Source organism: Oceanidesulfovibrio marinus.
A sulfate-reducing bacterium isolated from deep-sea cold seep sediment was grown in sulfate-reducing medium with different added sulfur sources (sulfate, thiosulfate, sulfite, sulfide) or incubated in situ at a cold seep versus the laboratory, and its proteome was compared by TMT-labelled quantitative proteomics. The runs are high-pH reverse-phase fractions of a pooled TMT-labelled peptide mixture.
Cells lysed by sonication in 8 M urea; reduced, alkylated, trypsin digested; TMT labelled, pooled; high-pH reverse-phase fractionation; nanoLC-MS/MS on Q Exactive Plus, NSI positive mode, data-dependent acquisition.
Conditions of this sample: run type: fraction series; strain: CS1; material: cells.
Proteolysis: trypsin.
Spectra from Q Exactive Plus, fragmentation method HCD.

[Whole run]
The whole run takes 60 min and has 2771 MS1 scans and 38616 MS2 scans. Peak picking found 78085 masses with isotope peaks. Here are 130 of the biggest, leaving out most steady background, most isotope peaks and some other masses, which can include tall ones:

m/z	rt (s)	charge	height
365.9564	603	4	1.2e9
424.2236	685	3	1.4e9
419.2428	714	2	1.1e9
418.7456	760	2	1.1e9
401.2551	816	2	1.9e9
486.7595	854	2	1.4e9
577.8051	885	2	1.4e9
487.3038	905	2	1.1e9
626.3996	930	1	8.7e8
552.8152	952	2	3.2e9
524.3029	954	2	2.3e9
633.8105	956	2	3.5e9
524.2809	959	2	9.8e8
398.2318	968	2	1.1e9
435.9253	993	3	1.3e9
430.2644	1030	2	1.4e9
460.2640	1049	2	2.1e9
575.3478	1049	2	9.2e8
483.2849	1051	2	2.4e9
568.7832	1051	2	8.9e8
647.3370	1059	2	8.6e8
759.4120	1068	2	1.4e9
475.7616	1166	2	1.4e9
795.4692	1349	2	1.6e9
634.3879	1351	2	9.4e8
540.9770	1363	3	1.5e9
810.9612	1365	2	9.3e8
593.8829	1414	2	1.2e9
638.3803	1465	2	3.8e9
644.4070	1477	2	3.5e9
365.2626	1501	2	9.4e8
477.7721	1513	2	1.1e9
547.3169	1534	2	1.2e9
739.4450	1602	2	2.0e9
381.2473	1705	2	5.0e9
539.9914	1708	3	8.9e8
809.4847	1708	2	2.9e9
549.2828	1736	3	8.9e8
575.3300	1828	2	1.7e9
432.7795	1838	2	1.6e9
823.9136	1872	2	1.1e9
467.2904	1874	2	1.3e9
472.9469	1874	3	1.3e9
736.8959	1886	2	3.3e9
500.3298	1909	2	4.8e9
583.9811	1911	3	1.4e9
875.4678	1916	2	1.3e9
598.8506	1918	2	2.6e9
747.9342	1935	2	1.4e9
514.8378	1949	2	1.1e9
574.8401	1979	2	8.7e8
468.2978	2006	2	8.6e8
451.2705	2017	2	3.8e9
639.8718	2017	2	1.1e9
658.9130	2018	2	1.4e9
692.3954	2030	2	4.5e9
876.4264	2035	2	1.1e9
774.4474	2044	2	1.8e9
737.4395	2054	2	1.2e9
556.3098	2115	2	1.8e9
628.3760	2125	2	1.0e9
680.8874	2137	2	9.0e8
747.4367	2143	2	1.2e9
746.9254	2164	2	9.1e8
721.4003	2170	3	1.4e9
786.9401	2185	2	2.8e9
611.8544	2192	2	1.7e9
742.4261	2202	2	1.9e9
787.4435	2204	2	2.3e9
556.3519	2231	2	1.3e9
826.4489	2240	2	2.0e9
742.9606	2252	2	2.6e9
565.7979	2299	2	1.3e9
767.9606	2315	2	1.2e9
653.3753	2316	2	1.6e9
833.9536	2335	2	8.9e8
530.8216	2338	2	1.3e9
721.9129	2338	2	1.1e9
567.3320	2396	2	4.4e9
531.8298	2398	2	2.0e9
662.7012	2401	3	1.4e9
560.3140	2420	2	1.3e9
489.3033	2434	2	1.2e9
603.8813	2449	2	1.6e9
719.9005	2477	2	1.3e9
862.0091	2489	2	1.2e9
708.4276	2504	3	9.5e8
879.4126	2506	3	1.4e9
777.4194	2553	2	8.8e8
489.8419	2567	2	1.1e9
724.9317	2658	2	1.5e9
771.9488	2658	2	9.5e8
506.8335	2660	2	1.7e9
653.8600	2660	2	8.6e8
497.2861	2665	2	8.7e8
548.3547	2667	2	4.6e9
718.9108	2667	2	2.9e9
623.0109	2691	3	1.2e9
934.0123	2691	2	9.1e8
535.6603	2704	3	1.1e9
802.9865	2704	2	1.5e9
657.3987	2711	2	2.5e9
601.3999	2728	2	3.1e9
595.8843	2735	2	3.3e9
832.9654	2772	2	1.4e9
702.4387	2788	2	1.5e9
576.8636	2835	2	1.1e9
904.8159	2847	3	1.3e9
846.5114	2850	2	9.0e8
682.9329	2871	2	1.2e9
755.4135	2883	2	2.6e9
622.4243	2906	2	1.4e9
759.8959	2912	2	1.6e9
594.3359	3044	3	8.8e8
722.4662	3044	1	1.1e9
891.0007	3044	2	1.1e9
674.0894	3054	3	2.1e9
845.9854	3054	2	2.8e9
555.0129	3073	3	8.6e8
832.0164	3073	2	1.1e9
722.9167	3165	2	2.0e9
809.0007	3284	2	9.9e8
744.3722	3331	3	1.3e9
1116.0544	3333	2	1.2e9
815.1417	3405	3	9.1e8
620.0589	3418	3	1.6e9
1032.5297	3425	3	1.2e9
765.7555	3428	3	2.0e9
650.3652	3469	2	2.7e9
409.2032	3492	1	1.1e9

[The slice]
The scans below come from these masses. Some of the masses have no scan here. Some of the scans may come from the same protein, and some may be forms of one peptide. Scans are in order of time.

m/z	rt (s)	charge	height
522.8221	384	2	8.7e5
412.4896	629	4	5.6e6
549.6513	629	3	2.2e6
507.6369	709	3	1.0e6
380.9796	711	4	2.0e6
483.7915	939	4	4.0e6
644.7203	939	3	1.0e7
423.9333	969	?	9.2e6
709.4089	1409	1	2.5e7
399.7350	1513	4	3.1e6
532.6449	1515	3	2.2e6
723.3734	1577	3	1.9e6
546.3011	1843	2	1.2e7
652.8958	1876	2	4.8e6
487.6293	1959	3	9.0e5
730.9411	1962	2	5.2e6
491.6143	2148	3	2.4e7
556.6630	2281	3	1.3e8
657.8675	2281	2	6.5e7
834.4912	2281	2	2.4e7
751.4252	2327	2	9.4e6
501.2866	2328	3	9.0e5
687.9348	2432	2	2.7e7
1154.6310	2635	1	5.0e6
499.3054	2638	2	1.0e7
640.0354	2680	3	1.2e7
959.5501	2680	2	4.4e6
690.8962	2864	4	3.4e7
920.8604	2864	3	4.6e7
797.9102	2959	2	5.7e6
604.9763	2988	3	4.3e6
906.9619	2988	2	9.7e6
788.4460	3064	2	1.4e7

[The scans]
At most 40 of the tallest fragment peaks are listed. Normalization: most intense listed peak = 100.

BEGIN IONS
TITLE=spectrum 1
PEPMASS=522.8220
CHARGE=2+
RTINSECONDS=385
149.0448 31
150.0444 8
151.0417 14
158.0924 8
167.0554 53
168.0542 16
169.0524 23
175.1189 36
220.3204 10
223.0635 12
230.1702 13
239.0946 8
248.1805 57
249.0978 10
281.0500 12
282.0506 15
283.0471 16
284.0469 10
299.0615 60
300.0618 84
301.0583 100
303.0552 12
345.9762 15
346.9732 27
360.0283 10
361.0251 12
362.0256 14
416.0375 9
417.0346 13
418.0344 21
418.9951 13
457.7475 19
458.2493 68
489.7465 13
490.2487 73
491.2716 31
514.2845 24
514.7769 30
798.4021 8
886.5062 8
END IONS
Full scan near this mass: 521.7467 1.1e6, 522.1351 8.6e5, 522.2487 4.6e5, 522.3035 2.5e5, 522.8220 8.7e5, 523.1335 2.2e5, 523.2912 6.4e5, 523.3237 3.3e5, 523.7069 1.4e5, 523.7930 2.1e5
Interpreted peaks:
175.1189	y1 +R
158.0924	y1-NH3
230.1702	whole tag
Matches:
- K[TMT6plex]AEQALR (confidence 0.25)
- [TMT6plex]-KAEQALR (confidence 0.05)
Localization is not certain.
Source protein: histidine kinase (E8L03_12605, A0ABX6NJ61), if the peptide is right

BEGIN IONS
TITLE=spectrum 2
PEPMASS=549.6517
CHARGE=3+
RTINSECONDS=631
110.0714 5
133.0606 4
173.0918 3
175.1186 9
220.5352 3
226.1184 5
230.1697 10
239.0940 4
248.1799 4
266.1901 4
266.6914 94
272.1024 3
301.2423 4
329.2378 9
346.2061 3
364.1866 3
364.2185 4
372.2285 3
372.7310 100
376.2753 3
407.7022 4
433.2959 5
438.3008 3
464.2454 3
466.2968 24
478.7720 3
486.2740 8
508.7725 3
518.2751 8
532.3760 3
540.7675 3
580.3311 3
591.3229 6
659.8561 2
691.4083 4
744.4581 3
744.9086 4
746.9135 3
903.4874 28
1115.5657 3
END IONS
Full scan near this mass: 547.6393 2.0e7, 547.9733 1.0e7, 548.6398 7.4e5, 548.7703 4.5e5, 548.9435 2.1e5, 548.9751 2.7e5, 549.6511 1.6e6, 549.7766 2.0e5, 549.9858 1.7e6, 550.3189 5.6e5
Interpreted peaks:
175.1186	y1 +R
532.3760	y2 +K[TMT6plex]
266.6914	y2²⁺
744.4581	y4 +PD
372.7310	y4²⁺
478.7720	y6²⁺ +PD
591.3229	y8²⁺ +PQ
659.8561	y9²⁺ +H
329.2378	b1 +[TMT6plex]-V
466.2968	b2 +H
691.4083	b4 +PQ
346.2061	b4²⁺
903.4874	b6 +PD
1115.5657	b8 +PD
364.2185	y4-NH3²⁺
301.2423	a1
438.3008	a2
226.1184	int(PQ)
110.0714	Imm-H
230.1697	whole tag
Matches:
- [TMT6plex]-VHPQPDPDK[TMT6plex]R (confidence 0.99)
Source protein: Dipeptidase (E8L03_11775, A0ABX6NG20)

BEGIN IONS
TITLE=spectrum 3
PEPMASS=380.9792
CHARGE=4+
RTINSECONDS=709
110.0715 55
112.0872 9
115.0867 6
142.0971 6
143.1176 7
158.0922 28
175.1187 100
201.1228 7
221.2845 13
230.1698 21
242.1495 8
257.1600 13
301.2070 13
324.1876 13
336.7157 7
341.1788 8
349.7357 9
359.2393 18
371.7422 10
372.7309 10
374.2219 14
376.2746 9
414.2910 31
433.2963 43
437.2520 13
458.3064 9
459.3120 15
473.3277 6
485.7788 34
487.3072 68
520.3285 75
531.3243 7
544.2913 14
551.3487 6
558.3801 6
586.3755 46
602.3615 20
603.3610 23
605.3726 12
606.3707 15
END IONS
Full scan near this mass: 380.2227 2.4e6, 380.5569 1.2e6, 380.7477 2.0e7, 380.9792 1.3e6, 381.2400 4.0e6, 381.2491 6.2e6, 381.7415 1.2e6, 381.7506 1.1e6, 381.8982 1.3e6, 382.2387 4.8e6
Interpreted peaks:
376.2746	y1 +K[TMT6plex]
473.3277	y2 +P
372.7309	y4²⁺ +DR
437.2520	y5²⁺ +E
485.7788	y6²⁺ +P
324.1876	y6³⁺
301.2070	b1 +[TMT6plex]-A
414.2910	b2 +L
551.3487	b3 +H
110.0715	Imm-H
112.0872	Imm-R-NH3
230.1698	whole tag
Matches:
- [TMT6plex]-ALHPEDRPK[TMT6plex] (confidence 0.99)
Source protein: histidine kinase (E8L03_12605, A0ABX6NJ61)

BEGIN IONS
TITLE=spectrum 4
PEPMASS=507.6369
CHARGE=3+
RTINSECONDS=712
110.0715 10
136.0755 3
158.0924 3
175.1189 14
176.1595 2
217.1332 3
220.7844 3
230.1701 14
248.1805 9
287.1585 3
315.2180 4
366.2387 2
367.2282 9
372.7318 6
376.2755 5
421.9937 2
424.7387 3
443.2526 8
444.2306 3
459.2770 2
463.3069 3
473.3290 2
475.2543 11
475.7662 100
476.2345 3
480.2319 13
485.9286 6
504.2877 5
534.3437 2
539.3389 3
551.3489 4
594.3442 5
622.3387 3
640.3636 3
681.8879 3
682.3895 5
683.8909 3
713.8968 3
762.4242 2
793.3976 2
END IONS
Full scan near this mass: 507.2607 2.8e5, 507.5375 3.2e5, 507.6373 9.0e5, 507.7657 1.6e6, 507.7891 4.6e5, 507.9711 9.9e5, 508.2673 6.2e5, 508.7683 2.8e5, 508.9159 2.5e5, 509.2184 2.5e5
Same neutral mass as scan 3, at another charge and at about the same time. Shared peaks include that scan's b3, y1, y2 and y4²⁺.
Interpreted peaks:
376.2755	y1 +K[TMT6plex]
473.3290	y2 +P
315.2180	y3²⁺ +R
372.7318	y4²⁺ +D
551.3489	b3 +[TMT6plex]-ALH
110.0715	Imm-H
230.1701	whole tag
Matches:
- [TMT6plex]-ALHPEDRPK[TMT6plex] (confidence 0.90)
Source protein: histidine kinase (E8L03_12605, A0ABX6NJ61)

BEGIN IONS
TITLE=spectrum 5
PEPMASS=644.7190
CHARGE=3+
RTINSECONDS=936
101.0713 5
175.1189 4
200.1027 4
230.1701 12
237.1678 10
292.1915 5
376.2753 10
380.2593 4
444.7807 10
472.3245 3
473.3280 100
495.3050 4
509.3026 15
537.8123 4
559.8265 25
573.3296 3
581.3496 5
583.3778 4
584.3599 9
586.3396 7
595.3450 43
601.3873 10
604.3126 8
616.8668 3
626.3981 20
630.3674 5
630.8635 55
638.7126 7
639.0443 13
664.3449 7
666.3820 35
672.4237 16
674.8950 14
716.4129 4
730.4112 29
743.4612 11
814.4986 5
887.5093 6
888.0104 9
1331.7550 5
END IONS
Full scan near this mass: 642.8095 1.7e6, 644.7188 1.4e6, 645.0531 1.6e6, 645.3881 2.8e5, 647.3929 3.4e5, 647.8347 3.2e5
Interpreted peaks:
376.2753	y1 +K[TMT6plex]
473.3280	y2 +P
237.1678	y2²⁺
601.3873	y3 +Q
672.4237	y4 +A
743.4612	y5 +A
814.4986	y6 +A
380.2593	b3²⁺ +[TMT6plex]-K[TMT6plex]TA
444.7807	b4²⁺ +E
509.3026	b5²⁺ +E
559.8265	b6²⁺ +T
595.3450	b7²⁺ +A
630.8635	b8²⁺ +A
1331.7550	b9 +A
666.3820	b9²⁺
730.4112	b10²⁺ +Q
583.3778	y3-H2O
584.3599	y3-NH3
586.3396	b7-H2O²⁺
638.7126	prec-H2O³⁺
639.0443	prec-NH3³⁺
200.1027	int(AQ)
101.0713	Imm-Q
230.1701	whole tag
Matches:
- [TMT6plex]-K[TMT6plex]TAEETAAAQPK[TMT6plex] (confidence 0.99)
Source protein: Uncharacterized protein (E8L03_10300, A0ABX6NFF3)

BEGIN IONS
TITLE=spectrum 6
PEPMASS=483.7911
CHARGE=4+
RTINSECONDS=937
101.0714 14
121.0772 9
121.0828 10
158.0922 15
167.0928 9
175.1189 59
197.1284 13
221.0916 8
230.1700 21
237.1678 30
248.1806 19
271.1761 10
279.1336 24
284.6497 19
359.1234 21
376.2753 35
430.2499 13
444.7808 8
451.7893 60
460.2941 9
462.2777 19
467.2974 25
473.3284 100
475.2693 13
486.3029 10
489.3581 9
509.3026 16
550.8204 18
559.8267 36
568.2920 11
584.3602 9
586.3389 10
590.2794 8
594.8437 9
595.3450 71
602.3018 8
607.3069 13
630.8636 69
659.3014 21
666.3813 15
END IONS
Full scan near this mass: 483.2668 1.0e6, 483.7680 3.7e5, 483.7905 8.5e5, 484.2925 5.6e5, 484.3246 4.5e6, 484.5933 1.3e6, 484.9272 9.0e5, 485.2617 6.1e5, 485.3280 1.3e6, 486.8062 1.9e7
The same neutral mass as scan 5, at another charge and at about the same time. Shared peaks include scan 5's b5²⁺, b6²⁺, b7²⁺, b8²⁺, b9²⁺, y1, y2 and y2²⁺.
Interpreted peaks:
376.2753	y1 +K[TMT6plex]
473.3284	y2 +P
237.1678	y2²⁺
444.7808	b4²⁺
509.3026	b5²⁺ +E
559.8267	b6²⁺ +T
595.3450	b7²⁺ +A
630.8636	b8²⁺ +A
666.3813	b9²⁺ +A
584.3602	y3-NH3
550.8204	b6-H2O²⁺
586.3389	b7-H2O²⁺
101.0714	Imm-Q
230.1700	whole tag
Matches:
- [TMT6plex]-K[TMT6plex]TAEETAAAQPK[TMT6plex] (confidence 0.99)
Source protein: Uncharacterized protein (E8L03_10300, A0ABX6NFF3)

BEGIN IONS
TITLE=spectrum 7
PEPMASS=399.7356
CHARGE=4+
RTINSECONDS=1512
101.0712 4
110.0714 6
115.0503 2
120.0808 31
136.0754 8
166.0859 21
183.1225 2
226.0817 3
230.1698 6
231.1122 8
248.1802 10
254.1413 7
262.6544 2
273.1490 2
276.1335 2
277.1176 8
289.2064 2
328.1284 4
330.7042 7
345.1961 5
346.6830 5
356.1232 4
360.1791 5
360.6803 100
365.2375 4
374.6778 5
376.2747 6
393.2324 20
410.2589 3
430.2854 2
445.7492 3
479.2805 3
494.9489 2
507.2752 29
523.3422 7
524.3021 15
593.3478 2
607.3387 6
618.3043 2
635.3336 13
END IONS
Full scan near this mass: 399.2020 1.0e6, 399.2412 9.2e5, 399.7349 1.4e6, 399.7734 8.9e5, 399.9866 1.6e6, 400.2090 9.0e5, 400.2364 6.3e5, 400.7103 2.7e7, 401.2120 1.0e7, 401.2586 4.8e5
Interpreted peaks:
376.2747	y1 +K[TMT6plex]
523.3422	y2 +F
330.7042	y3²⁺ +H
445.7492	y5²⁺ +TE
430.2854	b2 +[TMT6plex]-IS
593.3478	b3 +Y
110.0714	Imm-H
120.0808	Imm-F
136.0754	Imm-Y
230.1698	whole tag
Matches:
- [TMT6plex]-ISYLTEHFK[TMT6plex] (confidence 0.99)
Source protein: Small ribosomal subunit protein uS15 (rpsO, A0A6P1ZGZ9)

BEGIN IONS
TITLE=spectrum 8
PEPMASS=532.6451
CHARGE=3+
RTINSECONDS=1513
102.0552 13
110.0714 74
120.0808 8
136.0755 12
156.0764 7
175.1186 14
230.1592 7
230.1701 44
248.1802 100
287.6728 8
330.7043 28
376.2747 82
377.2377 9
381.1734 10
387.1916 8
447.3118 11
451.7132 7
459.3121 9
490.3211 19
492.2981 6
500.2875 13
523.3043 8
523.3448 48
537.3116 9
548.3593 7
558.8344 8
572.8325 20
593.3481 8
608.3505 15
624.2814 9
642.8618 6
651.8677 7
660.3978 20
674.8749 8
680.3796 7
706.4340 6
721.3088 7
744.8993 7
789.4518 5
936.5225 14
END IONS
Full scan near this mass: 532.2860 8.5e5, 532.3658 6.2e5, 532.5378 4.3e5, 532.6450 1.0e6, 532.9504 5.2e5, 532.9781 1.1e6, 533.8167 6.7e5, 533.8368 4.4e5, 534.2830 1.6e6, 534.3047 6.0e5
The same neutral mass as scan 7, at another charge and at about the same time. Recurring here: that scan's b3, y1, y2 and y3²⁺.
Interpreted peaks:
376.2747	y1 +K[TMT6plex]
523.3448	y2 +F
660.3978	y3 +H
330.7043	y3²⁺
789.4518	y4 +E
593.3481	b3 +[TMT6plex]-ISY
706.4340	b4 +L
936.5225	b6 +TE
102.0552	Imm-E
110.0714	Imm-H
120.0808	Imm-F
136.0755	Imm-Y
230.1701	whole tag
Matches:
- [TMT6plex]-ISYLTEHFK[TMT6plex] (confidence 0.99)
Source protein: Small ribosomal subunit protein uS15 (rpsO, A0A6P1ZGZ9)

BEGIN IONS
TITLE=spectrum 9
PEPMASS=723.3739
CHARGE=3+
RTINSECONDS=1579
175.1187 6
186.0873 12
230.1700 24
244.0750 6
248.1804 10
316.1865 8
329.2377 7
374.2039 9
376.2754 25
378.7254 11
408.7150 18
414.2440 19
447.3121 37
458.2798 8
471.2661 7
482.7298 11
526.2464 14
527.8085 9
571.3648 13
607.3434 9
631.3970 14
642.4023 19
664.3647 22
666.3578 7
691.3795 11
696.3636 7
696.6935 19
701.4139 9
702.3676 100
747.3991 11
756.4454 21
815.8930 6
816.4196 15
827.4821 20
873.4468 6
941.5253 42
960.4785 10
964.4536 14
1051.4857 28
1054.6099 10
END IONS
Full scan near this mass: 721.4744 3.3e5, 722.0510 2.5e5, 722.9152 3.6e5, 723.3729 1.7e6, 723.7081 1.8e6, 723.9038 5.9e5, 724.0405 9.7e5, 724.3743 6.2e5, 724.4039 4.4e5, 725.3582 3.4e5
Interpreted peaks: -
Matches: no reliable match

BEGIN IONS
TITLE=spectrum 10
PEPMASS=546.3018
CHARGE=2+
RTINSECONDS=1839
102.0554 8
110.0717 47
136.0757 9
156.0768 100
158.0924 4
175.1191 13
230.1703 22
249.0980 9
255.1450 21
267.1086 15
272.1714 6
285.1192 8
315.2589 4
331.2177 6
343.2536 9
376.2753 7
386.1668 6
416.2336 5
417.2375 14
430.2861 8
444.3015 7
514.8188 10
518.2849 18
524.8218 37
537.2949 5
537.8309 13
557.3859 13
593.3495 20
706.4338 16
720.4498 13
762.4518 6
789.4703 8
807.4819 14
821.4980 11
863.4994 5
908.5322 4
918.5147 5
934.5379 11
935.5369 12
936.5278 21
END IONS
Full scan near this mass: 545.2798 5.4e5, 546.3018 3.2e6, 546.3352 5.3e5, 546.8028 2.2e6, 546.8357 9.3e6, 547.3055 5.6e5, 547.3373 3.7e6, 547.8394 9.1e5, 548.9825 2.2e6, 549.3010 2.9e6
Relative to scan 8, the neutral mass is about 504.32 Da lighter. The peaks in common include scan 8's b3, b4 and b6. Moved by the same mass: that scan's y3 to 156.0768 (y1 here), y4 to 285.1192 (y2 here).
Interpreted peaks:
156.0768	y1 +H
285.1192	y2 +E
386.1668	y3 +T
343.2536	b1 +[TMT6plex]-I
430.2861	b2 +S
593.3495	b3 +Y
706.4338	b4 +L
807.4819	b5 +T
936.5278	b6 +E
267.1086	y2-H2O
789.4703	b5-H2O
918.5147	b6-H2O
315.2589	a1
908.5322	a6
537.2949	prec-H2O²⁺
102.0554	Imm-E
110.0717	Imm-H
136.0757	Imm-Y
230.1703	whole tag
Matches:
- [TMT6plex]-ISYLTEH (confidence 0.99)
Source protein: Small ribosomal subunit protein uS15 (rpsO, A0A6P1ZGZ9)

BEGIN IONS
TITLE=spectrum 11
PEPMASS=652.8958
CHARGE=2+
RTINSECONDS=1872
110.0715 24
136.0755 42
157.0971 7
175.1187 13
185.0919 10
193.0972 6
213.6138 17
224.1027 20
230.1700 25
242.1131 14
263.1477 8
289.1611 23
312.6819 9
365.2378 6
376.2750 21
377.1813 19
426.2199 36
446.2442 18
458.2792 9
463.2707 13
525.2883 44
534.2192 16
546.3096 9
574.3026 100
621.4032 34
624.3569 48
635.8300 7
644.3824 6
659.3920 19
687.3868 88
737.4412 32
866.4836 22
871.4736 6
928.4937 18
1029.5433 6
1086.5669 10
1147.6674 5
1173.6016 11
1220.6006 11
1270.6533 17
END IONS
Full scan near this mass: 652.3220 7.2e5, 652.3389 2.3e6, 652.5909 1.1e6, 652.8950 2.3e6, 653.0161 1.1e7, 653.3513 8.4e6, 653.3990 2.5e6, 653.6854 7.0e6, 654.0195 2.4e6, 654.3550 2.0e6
Interpreted peaks:
376.2750	y1 +K[TMT6plex]
458.2792	b2 +[TMT6plex]-LD
644.3824	prec-NH3²⁺
230.1700	whole tag
Matches:
- [TMT6plex]-LDTLEQK[TMT6plex] (confidence 0.90)
Source protein: Uncharacterized protein (E8L03_10300, A0ABX6NFF3)

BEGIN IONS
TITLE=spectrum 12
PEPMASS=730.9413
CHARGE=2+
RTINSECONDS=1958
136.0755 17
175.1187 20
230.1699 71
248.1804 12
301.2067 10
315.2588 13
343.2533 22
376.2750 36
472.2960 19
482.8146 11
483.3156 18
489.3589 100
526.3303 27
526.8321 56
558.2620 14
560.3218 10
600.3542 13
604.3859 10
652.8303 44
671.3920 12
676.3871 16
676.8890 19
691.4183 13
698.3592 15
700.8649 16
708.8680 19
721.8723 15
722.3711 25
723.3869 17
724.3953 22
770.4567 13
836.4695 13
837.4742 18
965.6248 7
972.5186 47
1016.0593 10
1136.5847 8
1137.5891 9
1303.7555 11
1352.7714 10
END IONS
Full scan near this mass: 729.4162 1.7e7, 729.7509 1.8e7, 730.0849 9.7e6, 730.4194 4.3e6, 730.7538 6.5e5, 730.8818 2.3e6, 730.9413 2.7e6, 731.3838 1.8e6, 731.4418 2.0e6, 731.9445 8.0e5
Interpreted peaks:
376.2750	y1 +K[TMT6plex]
489.3589	y2 +L
604.3859	y3 +N[Deamidated]
691.4183	y4 +S
343.2533	b1 +[TMT6plex]-I
472.2960	b2 +E
600.3542	b3 +Q
671.3920	b4 +A
770.4567	b5 +V
972.5186	b7 +SN[Deamidated]
315.2588	a1
230.1699	whole tag
Matches:
- [TMT6plex]-IEQAVSN[Deamidated]LK[TMT6plex] (confidence 0.99)
Source protein: Uncharacterized protein (E8L03_10300, A0ABX6NFF3)

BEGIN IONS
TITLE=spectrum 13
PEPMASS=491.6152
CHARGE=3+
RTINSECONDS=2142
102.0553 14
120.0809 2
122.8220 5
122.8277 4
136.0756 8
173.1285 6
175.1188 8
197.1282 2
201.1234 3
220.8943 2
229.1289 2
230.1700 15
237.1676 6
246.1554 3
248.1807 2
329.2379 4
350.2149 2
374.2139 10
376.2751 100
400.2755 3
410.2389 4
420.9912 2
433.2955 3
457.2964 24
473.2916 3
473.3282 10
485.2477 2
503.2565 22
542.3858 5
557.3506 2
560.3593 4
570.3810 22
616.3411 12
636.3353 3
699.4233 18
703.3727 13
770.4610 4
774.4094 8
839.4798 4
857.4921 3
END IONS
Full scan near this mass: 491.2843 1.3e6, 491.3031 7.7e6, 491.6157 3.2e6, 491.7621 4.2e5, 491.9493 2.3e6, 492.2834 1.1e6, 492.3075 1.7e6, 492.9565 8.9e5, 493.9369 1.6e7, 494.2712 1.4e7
Interpreted peaks:
175.1188	y1 +R
246.1554	y2 +A
374.2139	y3 +Q
503.2565	y4 +E
616.3411	y5 +L
703.3727	y6 +S
774.4094	y7 +A
329.2379	b1 +[TMT6plex]-V
400.2755	b2 +A
457.2964	b3 +G
570.3810	b4 +L
699.4233	b5 +E
770.4610	b6 +A
857.4921	b7 +S
229.1289	y2-NH3
485.2477	y4-H2O
839.4798	b7-H2O
542.3858	a4
173.1285	int(SL-CO)
201.1234	int(SL)
102.0553	Imm-E
230.1700	whole tag
Matches:
- [TMT6plex]-VAGLEASLEQAR (confidence 0.99)
Source protein: Uncharacterized protein (E8L03_10300, A0ABX6NFF3)

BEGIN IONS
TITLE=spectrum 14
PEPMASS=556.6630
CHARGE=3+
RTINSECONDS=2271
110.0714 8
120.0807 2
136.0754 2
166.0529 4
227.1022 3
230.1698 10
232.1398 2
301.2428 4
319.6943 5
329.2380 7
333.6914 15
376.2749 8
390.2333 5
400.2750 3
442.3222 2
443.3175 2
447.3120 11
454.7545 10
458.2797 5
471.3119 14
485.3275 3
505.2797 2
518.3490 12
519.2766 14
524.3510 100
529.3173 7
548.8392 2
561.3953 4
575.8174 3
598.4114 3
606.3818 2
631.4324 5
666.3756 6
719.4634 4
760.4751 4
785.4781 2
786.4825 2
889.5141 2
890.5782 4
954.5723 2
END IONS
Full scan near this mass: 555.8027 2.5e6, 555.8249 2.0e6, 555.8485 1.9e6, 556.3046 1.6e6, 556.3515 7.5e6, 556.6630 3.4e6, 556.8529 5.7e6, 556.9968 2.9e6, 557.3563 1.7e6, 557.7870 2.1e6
Interpreted peaks:
376.2749	y1 +K[TMT6plex]
447.3120	y2 +A
518.3490	y3 +A
631.4324	y4 +L
760.4751	y5 +E
889.5141	y6 +E
458.2797	b2 +[TMT6plex]-LD
529.3173	b3 +A
666.3756	b4 +H
333.6914	b4²⁺
390.2333	b5²⁺ +L
454.7545	b6²⁺ +E
519.2766	b7²⁺ +E
575.8174	b8²⁺ +L
110.0714	Imm-H
230.1698	whole tag
Matches:
- [TMT6plex]-LDAHLEELAAK[TMT6plex] (confidence 0.99)
Source protein: Uncharacterized protein (E8L03_10300, A0ABX6NFF3)

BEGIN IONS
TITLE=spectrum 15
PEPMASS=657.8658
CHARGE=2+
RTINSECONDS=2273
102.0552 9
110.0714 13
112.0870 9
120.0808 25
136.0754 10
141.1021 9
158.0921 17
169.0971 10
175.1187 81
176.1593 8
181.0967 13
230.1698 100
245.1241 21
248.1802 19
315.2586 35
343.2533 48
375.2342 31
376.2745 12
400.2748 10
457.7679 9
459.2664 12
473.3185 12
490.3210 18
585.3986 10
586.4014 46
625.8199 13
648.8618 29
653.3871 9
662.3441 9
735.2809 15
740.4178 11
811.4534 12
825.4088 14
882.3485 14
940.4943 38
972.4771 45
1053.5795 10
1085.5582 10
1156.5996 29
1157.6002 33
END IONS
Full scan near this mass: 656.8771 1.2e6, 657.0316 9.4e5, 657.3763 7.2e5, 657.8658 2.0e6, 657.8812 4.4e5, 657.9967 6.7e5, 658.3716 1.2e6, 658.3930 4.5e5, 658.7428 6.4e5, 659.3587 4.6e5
Interpreted peaks:
175.1187	y1 +R
375.2342	y3 +LS
662.3441	y6 +SAE
825.4088	y7 +Y
972.4771	y8 +F
343.2533	b1 +[TMT6plex]-I
490.3210	b2 +F
653.3871	b3 +Y
740.4178	b4 +S
811.4534	b5 +A
940.4943	b6 +E
1053.5795	b7 +L
158.0921	y1-NH3
245.1241	y2-NH3
315.2586	a1
648.8618	prec-H2O²⁺
102.0552	Imm-E
112.0870	Imm-R-NH3
120.0808	Imm-F
136.0754	Imm-Y
230.1698	whole tag
Matches:
- [TMT6plex]-IFYSAELSR (confidence 0.99)
Source protein: Dipeptidase (E8L03_11775, A0ABX6NG20)

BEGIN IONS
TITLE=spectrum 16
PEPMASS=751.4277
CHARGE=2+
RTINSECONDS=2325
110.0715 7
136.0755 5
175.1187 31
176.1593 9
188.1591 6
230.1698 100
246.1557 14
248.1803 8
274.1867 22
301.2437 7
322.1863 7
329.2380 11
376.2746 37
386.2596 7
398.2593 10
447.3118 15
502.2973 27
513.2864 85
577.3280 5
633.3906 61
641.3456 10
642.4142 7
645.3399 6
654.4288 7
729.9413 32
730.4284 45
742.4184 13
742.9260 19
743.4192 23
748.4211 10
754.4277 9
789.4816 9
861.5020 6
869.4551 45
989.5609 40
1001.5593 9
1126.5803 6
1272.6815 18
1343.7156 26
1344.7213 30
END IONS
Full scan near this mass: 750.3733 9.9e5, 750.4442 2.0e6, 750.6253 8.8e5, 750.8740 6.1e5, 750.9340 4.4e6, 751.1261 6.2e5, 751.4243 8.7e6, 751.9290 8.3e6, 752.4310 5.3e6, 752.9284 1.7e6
Interpreted peaks:
376.2746	y1 +K[TMT6plex]
447.3118	y2 +A
633.3906	y3 +W
748.4211	y4 +D
861.5020	y5 +L
989.5609	y7 +GA
398.2593	b2 +[TMT6plex]-PA
513.2864	b3 +D
641.3456	b5 +GA
754.4277	b6 +L
869.4551	b7 +D
1126.5803	b9 +WA
742.4184	prec-H2O²⁺
230.1698	whole tag
742.9260	prec-H2O²⁺ iso1
Matches:
- [TMT6plex]-PADGALDWAK[TMT6plex] (confidence 0.99)
Source protein: Dipeptidase (E8L03_11775, A0ABX6NG20)

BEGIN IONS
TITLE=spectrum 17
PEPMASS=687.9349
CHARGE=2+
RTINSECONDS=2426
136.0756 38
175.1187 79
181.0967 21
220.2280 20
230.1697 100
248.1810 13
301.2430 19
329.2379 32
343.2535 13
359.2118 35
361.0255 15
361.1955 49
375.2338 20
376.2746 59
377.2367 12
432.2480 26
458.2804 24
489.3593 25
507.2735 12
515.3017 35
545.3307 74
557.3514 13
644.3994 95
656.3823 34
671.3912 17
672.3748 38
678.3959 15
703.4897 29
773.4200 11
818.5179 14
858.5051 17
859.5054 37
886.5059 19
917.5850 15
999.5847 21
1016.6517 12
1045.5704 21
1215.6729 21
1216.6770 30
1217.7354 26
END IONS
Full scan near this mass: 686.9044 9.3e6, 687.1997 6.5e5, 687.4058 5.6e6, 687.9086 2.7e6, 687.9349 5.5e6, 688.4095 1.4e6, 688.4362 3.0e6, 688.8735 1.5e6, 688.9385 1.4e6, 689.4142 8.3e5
Interpreted peaks:
376.2746	y1 +K[TMT6plex]
489.3593	y2 +I
703.4897	y4 +TL
818.5179	y5 +D
917.5850	y6 +V
1016.6517	y7 +V
359.2118	b1 +[TMT6plex]-E
458.2804	b2 +V
557.3514	b3 +V
672.3748	b4 +D
773.4200	b5 +T
886.5059	b6 +L
999.5847	b7 +I
858.5051	a6
230.1697	whole tag
Matches:
- [TMT6plex]-EVVDTLIK[TMT6plex] (confidence 0.99)
Source protein: Peptidase M48 Ste24p (E8L03_19925, A0ABX6NK60)

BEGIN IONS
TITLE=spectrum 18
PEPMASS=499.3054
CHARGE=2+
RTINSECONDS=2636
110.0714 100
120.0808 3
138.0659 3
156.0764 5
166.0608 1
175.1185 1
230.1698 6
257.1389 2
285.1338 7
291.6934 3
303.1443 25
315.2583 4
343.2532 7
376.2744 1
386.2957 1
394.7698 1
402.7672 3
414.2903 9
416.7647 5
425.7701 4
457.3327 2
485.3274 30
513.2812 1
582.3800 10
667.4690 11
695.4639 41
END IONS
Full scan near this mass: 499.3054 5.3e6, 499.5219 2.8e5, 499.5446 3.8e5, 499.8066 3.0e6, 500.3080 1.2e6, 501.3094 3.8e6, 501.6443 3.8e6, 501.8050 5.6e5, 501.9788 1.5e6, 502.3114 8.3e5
Interpreted peaks:
303.1443	y2 +HF
513.2812	y4 +PL
343.2532	b1 +[TMT6plex]-I
414.2903	b2 +A
485.3274	b3 +A
582.3800	b4 +P
695.4639	b5 +L
416.7647	b6²⁺ +H
285.1338	y2-H2O
315.2583	a1
386.2957	a2
457.3327	a3
667.4690	a5
110.0714	Imm-H
120.0808	Imm-F
230.1698	whole tag
Matches:
- [TMT6plex]-IAAPLHF (confidence 0.99)
Source protein: histidine kinase (E8L03_12605, A0ABX6NJ61)

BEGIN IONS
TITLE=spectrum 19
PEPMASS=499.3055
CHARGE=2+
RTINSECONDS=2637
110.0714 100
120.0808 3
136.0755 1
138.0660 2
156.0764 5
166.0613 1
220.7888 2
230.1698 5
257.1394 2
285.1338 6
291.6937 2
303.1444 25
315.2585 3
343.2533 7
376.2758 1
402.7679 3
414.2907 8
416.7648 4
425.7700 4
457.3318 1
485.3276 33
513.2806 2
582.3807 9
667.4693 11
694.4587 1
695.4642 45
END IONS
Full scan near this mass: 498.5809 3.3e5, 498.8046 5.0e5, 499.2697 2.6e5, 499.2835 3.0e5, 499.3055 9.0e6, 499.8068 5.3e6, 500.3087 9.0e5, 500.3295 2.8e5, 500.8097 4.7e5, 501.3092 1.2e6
The same precursor as scan 18 and at about the same time. The peaks in common include that scan's b1, b2, b3, b4, b5, b6²⁺, y2 and y4.
Interpreted peaks:
303.1444	y2 +HF
513.2806	y4 +PL
343.2533	b1 +[TMT6plex]-I
414.2907	b2 +A
485.3276	b3 +A
582.3807	b4 +P
695.4642	b5 +L
416.7648	b6²⁺ +H
285.1338	y2-H2O
315.2585	a1
457.3318	a3
667.4693	a5
110.0714	Imm-H
120.0808	Imm-F
230.1698	whole tag
Matches:
- [TMT6plex]-IAAPLHF (confidence 0.99)
Source protein: histidine kinase (E8L03_12605, A0ABX6NJ61)

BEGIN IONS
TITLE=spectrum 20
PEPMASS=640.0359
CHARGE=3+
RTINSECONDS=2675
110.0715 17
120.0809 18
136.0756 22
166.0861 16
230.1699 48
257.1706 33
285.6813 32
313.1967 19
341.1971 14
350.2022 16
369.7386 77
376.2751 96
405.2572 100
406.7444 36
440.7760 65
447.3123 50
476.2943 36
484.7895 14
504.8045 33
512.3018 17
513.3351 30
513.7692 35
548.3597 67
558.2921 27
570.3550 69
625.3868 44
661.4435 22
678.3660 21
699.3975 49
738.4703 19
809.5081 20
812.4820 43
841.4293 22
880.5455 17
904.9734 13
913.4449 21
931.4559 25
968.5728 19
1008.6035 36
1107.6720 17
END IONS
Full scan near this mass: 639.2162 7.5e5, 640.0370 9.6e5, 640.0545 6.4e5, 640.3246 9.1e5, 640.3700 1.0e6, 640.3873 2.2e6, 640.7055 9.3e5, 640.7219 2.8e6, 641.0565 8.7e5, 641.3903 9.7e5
Interpreted peaks:
376.2751	y1 +K[TMT6plex]
447.3123	y2 +A
548.3597	y3 +T
661.4435	y4 +L
931.4559	b7
913.4449	b7-H2O
230.1699	whole tag
Matches:
- [TMT6plex]-ELAEN[Deamidated]GSIAAALTAK[TMT6plex] (confidence 0.85)
Source protein: Uncharacterized protein (E8L03_10300, A0ABX6NFF3)

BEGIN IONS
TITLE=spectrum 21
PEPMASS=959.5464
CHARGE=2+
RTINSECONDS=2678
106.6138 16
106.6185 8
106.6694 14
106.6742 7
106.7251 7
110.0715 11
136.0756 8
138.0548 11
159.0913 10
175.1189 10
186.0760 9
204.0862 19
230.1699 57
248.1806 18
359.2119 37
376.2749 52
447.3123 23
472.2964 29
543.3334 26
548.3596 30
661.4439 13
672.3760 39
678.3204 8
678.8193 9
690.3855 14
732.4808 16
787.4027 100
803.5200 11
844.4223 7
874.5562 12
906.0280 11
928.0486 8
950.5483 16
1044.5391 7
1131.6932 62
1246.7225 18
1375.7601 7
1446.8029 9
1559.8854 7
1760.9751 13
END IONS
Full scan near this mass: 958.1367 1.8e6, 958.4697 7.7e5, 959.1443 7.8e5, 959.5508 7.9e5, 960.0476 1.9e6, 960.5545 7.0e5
Same neutral mass as scan 20, in a different charge state and at about the same time. Shared peaks include scan 20's y1, y2, y3 and y4.
Interpreted peaks:
376.2749	y1 +K[TMT6plex]
447.3123	y2 +A
548.3596	y3 +T
661.4439	y4 +L
732.4808	y5 +A
803.5200	y6 +A
874.5562	y7 +A
1131.6932	y10 +GSI
1246.7225	y11 +N[Deamidated]
1375.7601	y12 +E
1446.8029	y13 +A
1559.8854	y14 +L
359.2119	b1 +[TMT6plex]-E
472.2964	b2 +L
543.3334	b3 +A
672.3760	b4 +E
787.4027	b5 +N[Deamidated]
844.4223	b6 +G
1044.5391	b8 +SI
950.5483	prec-H2O²⁺
230.1699	whole tag
Matches:
- [TMT6plex]-ELAEN[Deamidated]GSIAAALTAK[TMT6plex] (confidence 0.99)
Source protein: Uncharacterized protein (E8L03_10300, A0ABX6NFF3)

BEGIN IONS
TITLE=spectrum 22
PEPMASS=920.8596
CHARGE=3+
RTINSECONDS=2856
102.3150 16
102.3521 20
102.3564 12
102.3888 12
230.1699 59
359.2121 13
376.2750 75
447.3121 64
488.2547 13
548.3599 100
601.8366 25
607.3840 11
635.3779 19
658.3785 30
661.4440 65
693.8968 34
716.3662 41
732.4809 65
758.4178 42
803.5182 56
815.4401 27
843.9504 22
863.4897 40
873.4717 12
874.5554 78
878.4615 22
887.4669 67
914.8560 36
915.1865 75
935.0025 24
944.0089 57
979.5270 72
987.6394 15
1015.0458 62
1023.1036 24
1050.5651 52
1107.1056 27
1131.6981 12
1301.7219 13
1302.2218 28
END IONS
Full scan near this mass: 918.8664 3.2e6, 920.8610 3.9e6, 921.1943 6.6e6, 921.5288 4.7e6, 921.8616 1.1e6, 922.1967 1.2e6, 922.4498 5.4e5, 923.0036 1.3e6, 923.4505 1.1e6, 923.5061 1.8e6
Compared with scan 20, this peptide measures about 842.47 Da heavier. Shared peaks include that scan's y1, y2, y3 and y4.
Interpreted peaks:
376.2750	y1 +K[TMT6plex]
447.3121	y2 +A
548.3599	y3 +T
661.4440	y4 +L
732.4809	y5 +A
803.5182	y6 +A
874.5554	y7 +A
987.6394	y8 +I
1131.6981	y10 +GS
1023.1036	y16²⁺
359.2121	b1 +[TMT6plex]-E
488.2547	b2 +E
716.3662	b4 +LD
601.8366	b6²⁺ +K[TMT6plex]E
658.3785	b7²⁺ +L
693.8968	b8²⁺ +A
758.4178	b9²⁺ +E
815.4401	b10²⁺ +N
843.9504	b11²⁺ +G
887.4669	b12²⁺ +S
944.0089	b13²⁺ +I
979.5270	b14²⁺ +A
1015.0458	b15²⁺ +A
1050.5651	b16²⁺ +A
1107.1056	b17²⁺ +L
878.4615	b12-H2O²⁺
935.0025	b13-H2O²⁺
914.8560	prec-H2O³⁺
915.1865	prec-NH3³⁺
230.1699	whole tag
Matches:
- [TMT6plex]-EELDK[TMT6plex]ELAENGSIAAALTAK[TMT6plex] (confidence 0.99)
Source protein: Uncharacterized protein (E8L03_10300, A0ABX6NFF3)

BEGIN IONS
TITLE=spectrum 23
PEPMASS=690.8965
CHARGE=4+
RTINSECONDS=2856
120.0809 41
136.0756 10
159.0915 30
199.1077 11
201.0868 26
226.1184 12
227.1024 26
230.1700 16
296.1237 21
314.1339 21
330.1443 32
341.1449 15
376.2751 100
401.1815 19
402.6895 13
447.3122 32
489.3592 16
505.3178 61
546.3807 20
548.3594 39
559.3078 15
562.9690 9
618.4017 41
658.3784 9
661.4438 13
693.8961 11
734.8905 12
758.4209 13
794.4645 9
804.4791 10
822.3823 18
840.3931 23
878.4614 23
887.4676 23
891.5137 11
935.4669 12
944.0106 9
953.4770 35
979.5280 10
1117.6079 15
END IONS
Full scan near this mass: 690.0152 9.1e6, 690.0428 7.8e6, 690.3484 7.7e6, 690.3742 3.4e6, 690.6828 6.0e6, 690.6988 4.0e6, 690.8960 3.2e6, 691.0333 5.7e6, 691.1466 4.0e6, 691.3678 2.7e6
Same neutral mass as scan 22, at another charge and at about the same time. The peaks in common include that scan's b9²⁺, b12²⁺, b13²⁺, b14²⁺, y1, y2, y3 and y4.
Interpreted peaks:
376.2751	y1 +K[TMT6plex]
447.3122	y2 +A
548.3594	y3 +T
661.4438	y4 +L
658.3784	b7²⁺
693.8961	b8²⁺ +A
758.4209	b9²⁺ +E
887.4676	b12²⁺ +NGS
944.0106	b13²⁺ +I
979.5280	b14²⁺ +A
878.4614	b12-H2O²⁺
230.1700	whole tag
Matches:
- [TMT6plex]-EELDK[TMT6plex]ELAENGSIAAALTAK[TMT6plex] (confidence 0.99)
Source protein: Uncharacterized protein (E8L03_10300, A0ABX6NFF3)
Another precursor seems to contribute: [TMT6plex]-DGSYTSLPESWLEK[TMT6plex], charge 3, m/z 690.70; its peaks: y2 505.3178, y3 618.4017, y4 804.4791, b6 840.3931, y5 891.5137, b7 953.4770, y7 1117.6079

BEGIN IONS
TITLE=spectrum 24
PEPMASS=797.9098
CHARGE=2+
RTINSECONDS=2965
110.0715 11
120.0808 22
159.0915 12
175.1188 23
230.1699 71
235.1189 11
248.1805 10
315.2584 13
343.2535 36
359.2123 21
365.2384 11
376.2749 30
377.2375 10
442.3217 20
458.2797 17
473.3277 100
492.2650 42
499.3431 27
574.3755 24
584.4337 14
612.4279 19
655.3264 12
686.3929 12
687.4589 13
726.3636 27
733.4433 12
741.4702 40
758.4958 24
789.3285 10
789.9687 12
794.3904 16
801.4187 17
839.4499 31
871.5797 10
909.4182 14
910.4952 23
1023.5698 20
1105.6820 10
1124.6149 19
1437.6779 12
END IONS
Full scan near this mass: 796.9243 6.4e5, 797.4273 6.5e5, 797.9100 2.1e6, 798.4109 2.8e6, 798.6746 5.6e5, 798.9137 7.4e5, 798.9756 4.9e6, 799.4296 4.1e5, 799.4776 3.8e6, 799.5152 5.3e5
Interpreted peaks:
175.1188	y1 +R
794.3904	y7
909.4182	y8 +D
359.2123	b1 +[TMT6plex]-E
458.2797	b2 +V
686.3929	b4 +LD
801.4187	b5 +D
120.0808	Imm-F
230.1699	whole tag
Matches:
- [TMT6plex]-EVLDDVFNMAGR (confidence 0.90)
Source protein: histidine kinase (E8L03_12605, A0ABX6NJ61)

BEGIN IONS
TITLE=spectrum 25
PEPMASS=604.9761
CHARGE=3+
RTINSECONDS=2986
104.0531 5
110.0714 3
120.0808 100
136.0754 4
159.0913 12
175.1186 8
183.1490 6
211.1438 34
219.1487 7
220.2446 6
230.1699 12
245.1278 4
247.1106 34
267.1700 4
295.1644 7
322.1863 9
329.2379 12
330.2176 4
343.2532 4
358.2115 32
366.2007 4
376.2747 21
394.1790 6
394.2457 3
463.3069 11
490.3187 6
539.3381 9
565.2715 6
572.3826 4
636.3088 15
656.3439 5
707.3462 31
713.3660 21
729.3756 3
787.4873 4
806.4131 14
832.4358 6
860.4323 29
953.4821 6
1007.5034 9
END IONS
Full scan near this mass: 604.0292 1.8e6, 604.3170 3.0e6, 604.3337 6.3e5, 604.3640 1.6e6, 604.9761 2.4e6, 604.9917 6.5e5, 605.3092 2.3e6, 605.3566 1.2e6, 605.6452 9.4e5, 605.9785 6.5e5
Interpreted peaks:
175.1186	y1 +R
322.1863	y2 +F
565.2715	y4 +NE
636.3088	y5 +A
707.3462	y6 +A
806.4131	y7 +V
953.4821	y8 +F
329.2379	b1 +[TMT6plex]-V
656.3439	b4 +PDD
713.3660	b5 +G
860.4323	b6 +F
1007.5034	b7 +F
832.4358	a6
120.0808	Imm-F
230.1699	whole tag
Matches:
- [TMT6plex]-VPDDGFFVAANEFR (confidence 0.99)
Source protein: Dipeptidase (E8L03_11775, A0ABX6NG20)

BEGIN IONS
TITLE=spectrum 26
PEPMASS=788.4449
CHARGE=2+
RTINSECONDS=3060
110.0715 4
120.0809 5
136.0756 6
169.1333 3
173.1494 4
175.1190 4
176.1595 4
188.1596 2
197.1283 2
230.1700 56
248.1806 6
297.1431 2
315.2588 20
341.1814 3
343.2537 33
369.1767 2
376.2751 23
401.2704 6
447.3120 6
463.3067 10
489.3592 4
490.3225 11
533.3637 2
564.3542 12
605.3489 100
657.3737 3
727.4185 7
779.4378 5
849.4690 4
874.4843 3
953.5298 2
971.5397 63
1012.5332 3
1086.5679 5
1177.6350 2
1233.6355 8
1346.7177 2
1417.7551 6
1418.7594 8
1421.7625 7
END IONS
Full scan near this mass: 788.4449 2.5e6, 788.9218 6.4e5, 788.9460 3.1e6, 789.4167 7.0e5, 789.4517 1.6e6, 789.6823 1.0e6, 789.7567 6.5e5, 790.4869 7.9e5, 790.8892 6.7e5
Interpreted peaks:
376.2751	y1 +K[TMT6plex]
463.3067	y2 +S
564.3542	y3 +T
727.4185	y4 +Y
874.4843	y5 +F
971.5397	y6 +P
1086.5679	y7 +D
1233.6355	y8 +F
343.2537	b1 +[TMT6plex]-I
490.3225	b2 +F
605.3489	b3 +D
849.4690	b5 +PF
1012.5332	b6 +Y
953.5298	y6-H2O
315.2588	a1
779.4378	prec-H2O²⁺
120.0809	Imm-F
136.0756	Imm-Y
230.1700	whole tag
Matches:
- [TMT6plex]-IFDPFYTSK[TMT6plex] (confidence 0.99)
Source protein: histidine kinase (E8L03_12605, A0ABX6NJ61)

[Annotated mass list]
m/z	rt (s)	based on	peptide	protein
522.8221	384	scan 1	K[TMT6plex]AEQALR (only a guess)	histidine kinase (A0ABX6NJ61), if the peptide is right
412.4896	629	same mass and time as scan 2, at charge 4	[TMT6plex]-VHPQPDPDK[TMT6plex]R	Dipeptidase (A0ABX6NG20)
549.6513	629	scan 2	[TMT6plex]-VHPQPDPDK[TMT6plex]R	Dipeptidase (A0ABX6NG20)
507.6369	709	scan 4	[TMT6plex]-ALHPEDRPK[TMT6plex]	histidine kinase (A0ABX6NJ61)
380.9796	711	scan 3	[TMT6plex]-ALHPEDRPK[TMT6plex]	histidine kinase (A0ABX6NJ61)
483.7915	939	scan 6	[TMT6plex]-K[TMT6plex]TAEETAAAQPK[TMT6plex]	Uncharacterized protein (A0ABX6NFF3)
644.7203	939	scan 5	[TMT6plex]-K[TMT6plex]TAEETAAAQPK[TMT6plex]	Uncharacterized protein (A0ABX6NFF3)
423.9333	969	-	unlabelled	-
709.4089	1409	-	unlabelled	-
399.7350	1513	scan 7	[TMT6plex]-ISYLTEHFK[TMT6plex]	rpsO
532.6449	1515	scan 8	[TMT6plex]-ISYLTEHFK[TMT6plex]	rpsO
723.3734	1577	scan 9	unlabelled	-
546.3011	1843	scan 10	[TMT6plex]-ISYLTEH	rpsO
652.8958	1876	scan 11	[TMT6plex]-LDTLEQK[TMT6plex]	Uncharacterized protein (A0ABX6NFF3)
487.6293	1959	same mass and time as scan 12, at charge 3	[TMT6plex]-IEQAVSN[Deamidated]LK[TMT6plex]	Uncharacterized protein (A0ABX6NFF3)
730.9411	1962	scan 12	[TMT6plex]-IEQAVSN[Deamidated]LK[TMT6plex]	Uncharacterized protein (A0ABX6NFF3)
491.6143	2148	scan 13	[TMT6plex]-VAGLEASLEQAR	Uncharacterized protein (A0ABX6NFF3)
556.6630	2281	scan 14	[TMT6plex]-LDAHLEELAAK[TMT6plex]	Uncharacterized protein (A0ABX6NFF3)
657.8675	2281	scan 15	[TMT6plex]-IFYSAELSR	Dipeptidase (A0ABX6NG20)
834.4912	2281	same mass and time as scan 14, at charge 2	[TMT6plex]-LDAHLEELAAK[TMT6plex]	Uncharacterized protein (A0ABX6NFF3)
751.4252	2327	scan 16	[TMT6plex]-PADGALDWAK[TMT6plex]	Dipeptidase (A0ABX6NG20)
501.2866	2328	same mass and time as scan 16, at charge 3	[TMT6plex]-PADGALDWAK[TMT6plex]	Dipeptidase (A0ABX6NG20)
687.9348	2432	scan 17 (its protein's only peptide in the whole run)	[TMT6plex]-EVVDTLIK[TMT6plex]	Peptidase M48 Ste24p (A0ABX6NK60) (rests on one peptide)
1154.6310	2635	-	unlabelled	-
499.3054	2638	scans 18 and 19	[TMT6plex]-IAAPLHF	histidine kinase (A0ABX6NJ61)
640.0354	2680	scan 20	[TMT6plex]-ELAEN[Deamidated]GSIAAALTAK[TMT6plex]	Uncharacterized protein (A0ABX6NFF3)
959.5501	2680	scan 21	[TMT6plex]-ELAEN[Deamidated]GSIAAALTAK[TMT6plex]	Uncharacterized protein (A0ABX6NFF3)
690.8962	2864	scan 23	[TMT6plex]-EELDK[TMT6plex]ELAENGSIAAALTAK[TMT6plex]	Uncharacterized protein (A0ABX6NFF3)
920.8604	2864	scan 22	[TMT6plex]-EELDK[TMT6plex]ELAENGSIAAALTAK[TMT6plex]	Uncharacterized protein (A0ABX6NFF3)
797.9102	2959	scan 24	[TMT6plex]-EVLDDVFNMAGR	histidine kinase (A0ABX6NJ61)
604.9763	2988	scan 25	[TMT6plex]-VPDDGFFVAANEFR	Dipeptidase (A0ABX6NG20)
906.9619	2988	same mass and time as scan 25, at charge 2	[TMT6plex]-VPDDGFFVAANEFR	Dipeptidase (A0ABX6NG20)
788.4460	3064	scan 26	[TMT6plex]-IFDPFYTSK[TMT6plex]	histidine kinase (A0ABX6NJ61)

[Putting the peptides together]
- Scans 2, 15, 16 and 25: 4 peptides of Dipeptidase (E8L03_11775, A0ABX6NG20). These scans cover residues 162-180, 242-255 and 284-293 of its 592 residues.
- Scans 3, 4, 18, 19, 24 and 26: 4 peptides of histidine kinase (E8L03_12605, A0ABX6NJ61). These scans cover residues 37-43, 81-92, 179-187 and 928-936 of its 1125 residues. Scan 1 may belong here too.
- Scans 5, 6, 11, 12, 13, 14, 20, 21, 22 and 23: 7 peptides of Uncharacterized protein (E8L03_10300, A0ABX6NFF3). These scans cover residues 649-660, 667-673, 785-804, 870-878, 1020-1031 and 1200-1210 of its 1347 residues.
- Scans 7, 8 and 10: 2 peptides of Small ribosomal subunit protein uS15 (rpsO, A0A6P1ZGZ9). These scans cover residues 36-44 of its 89 residues.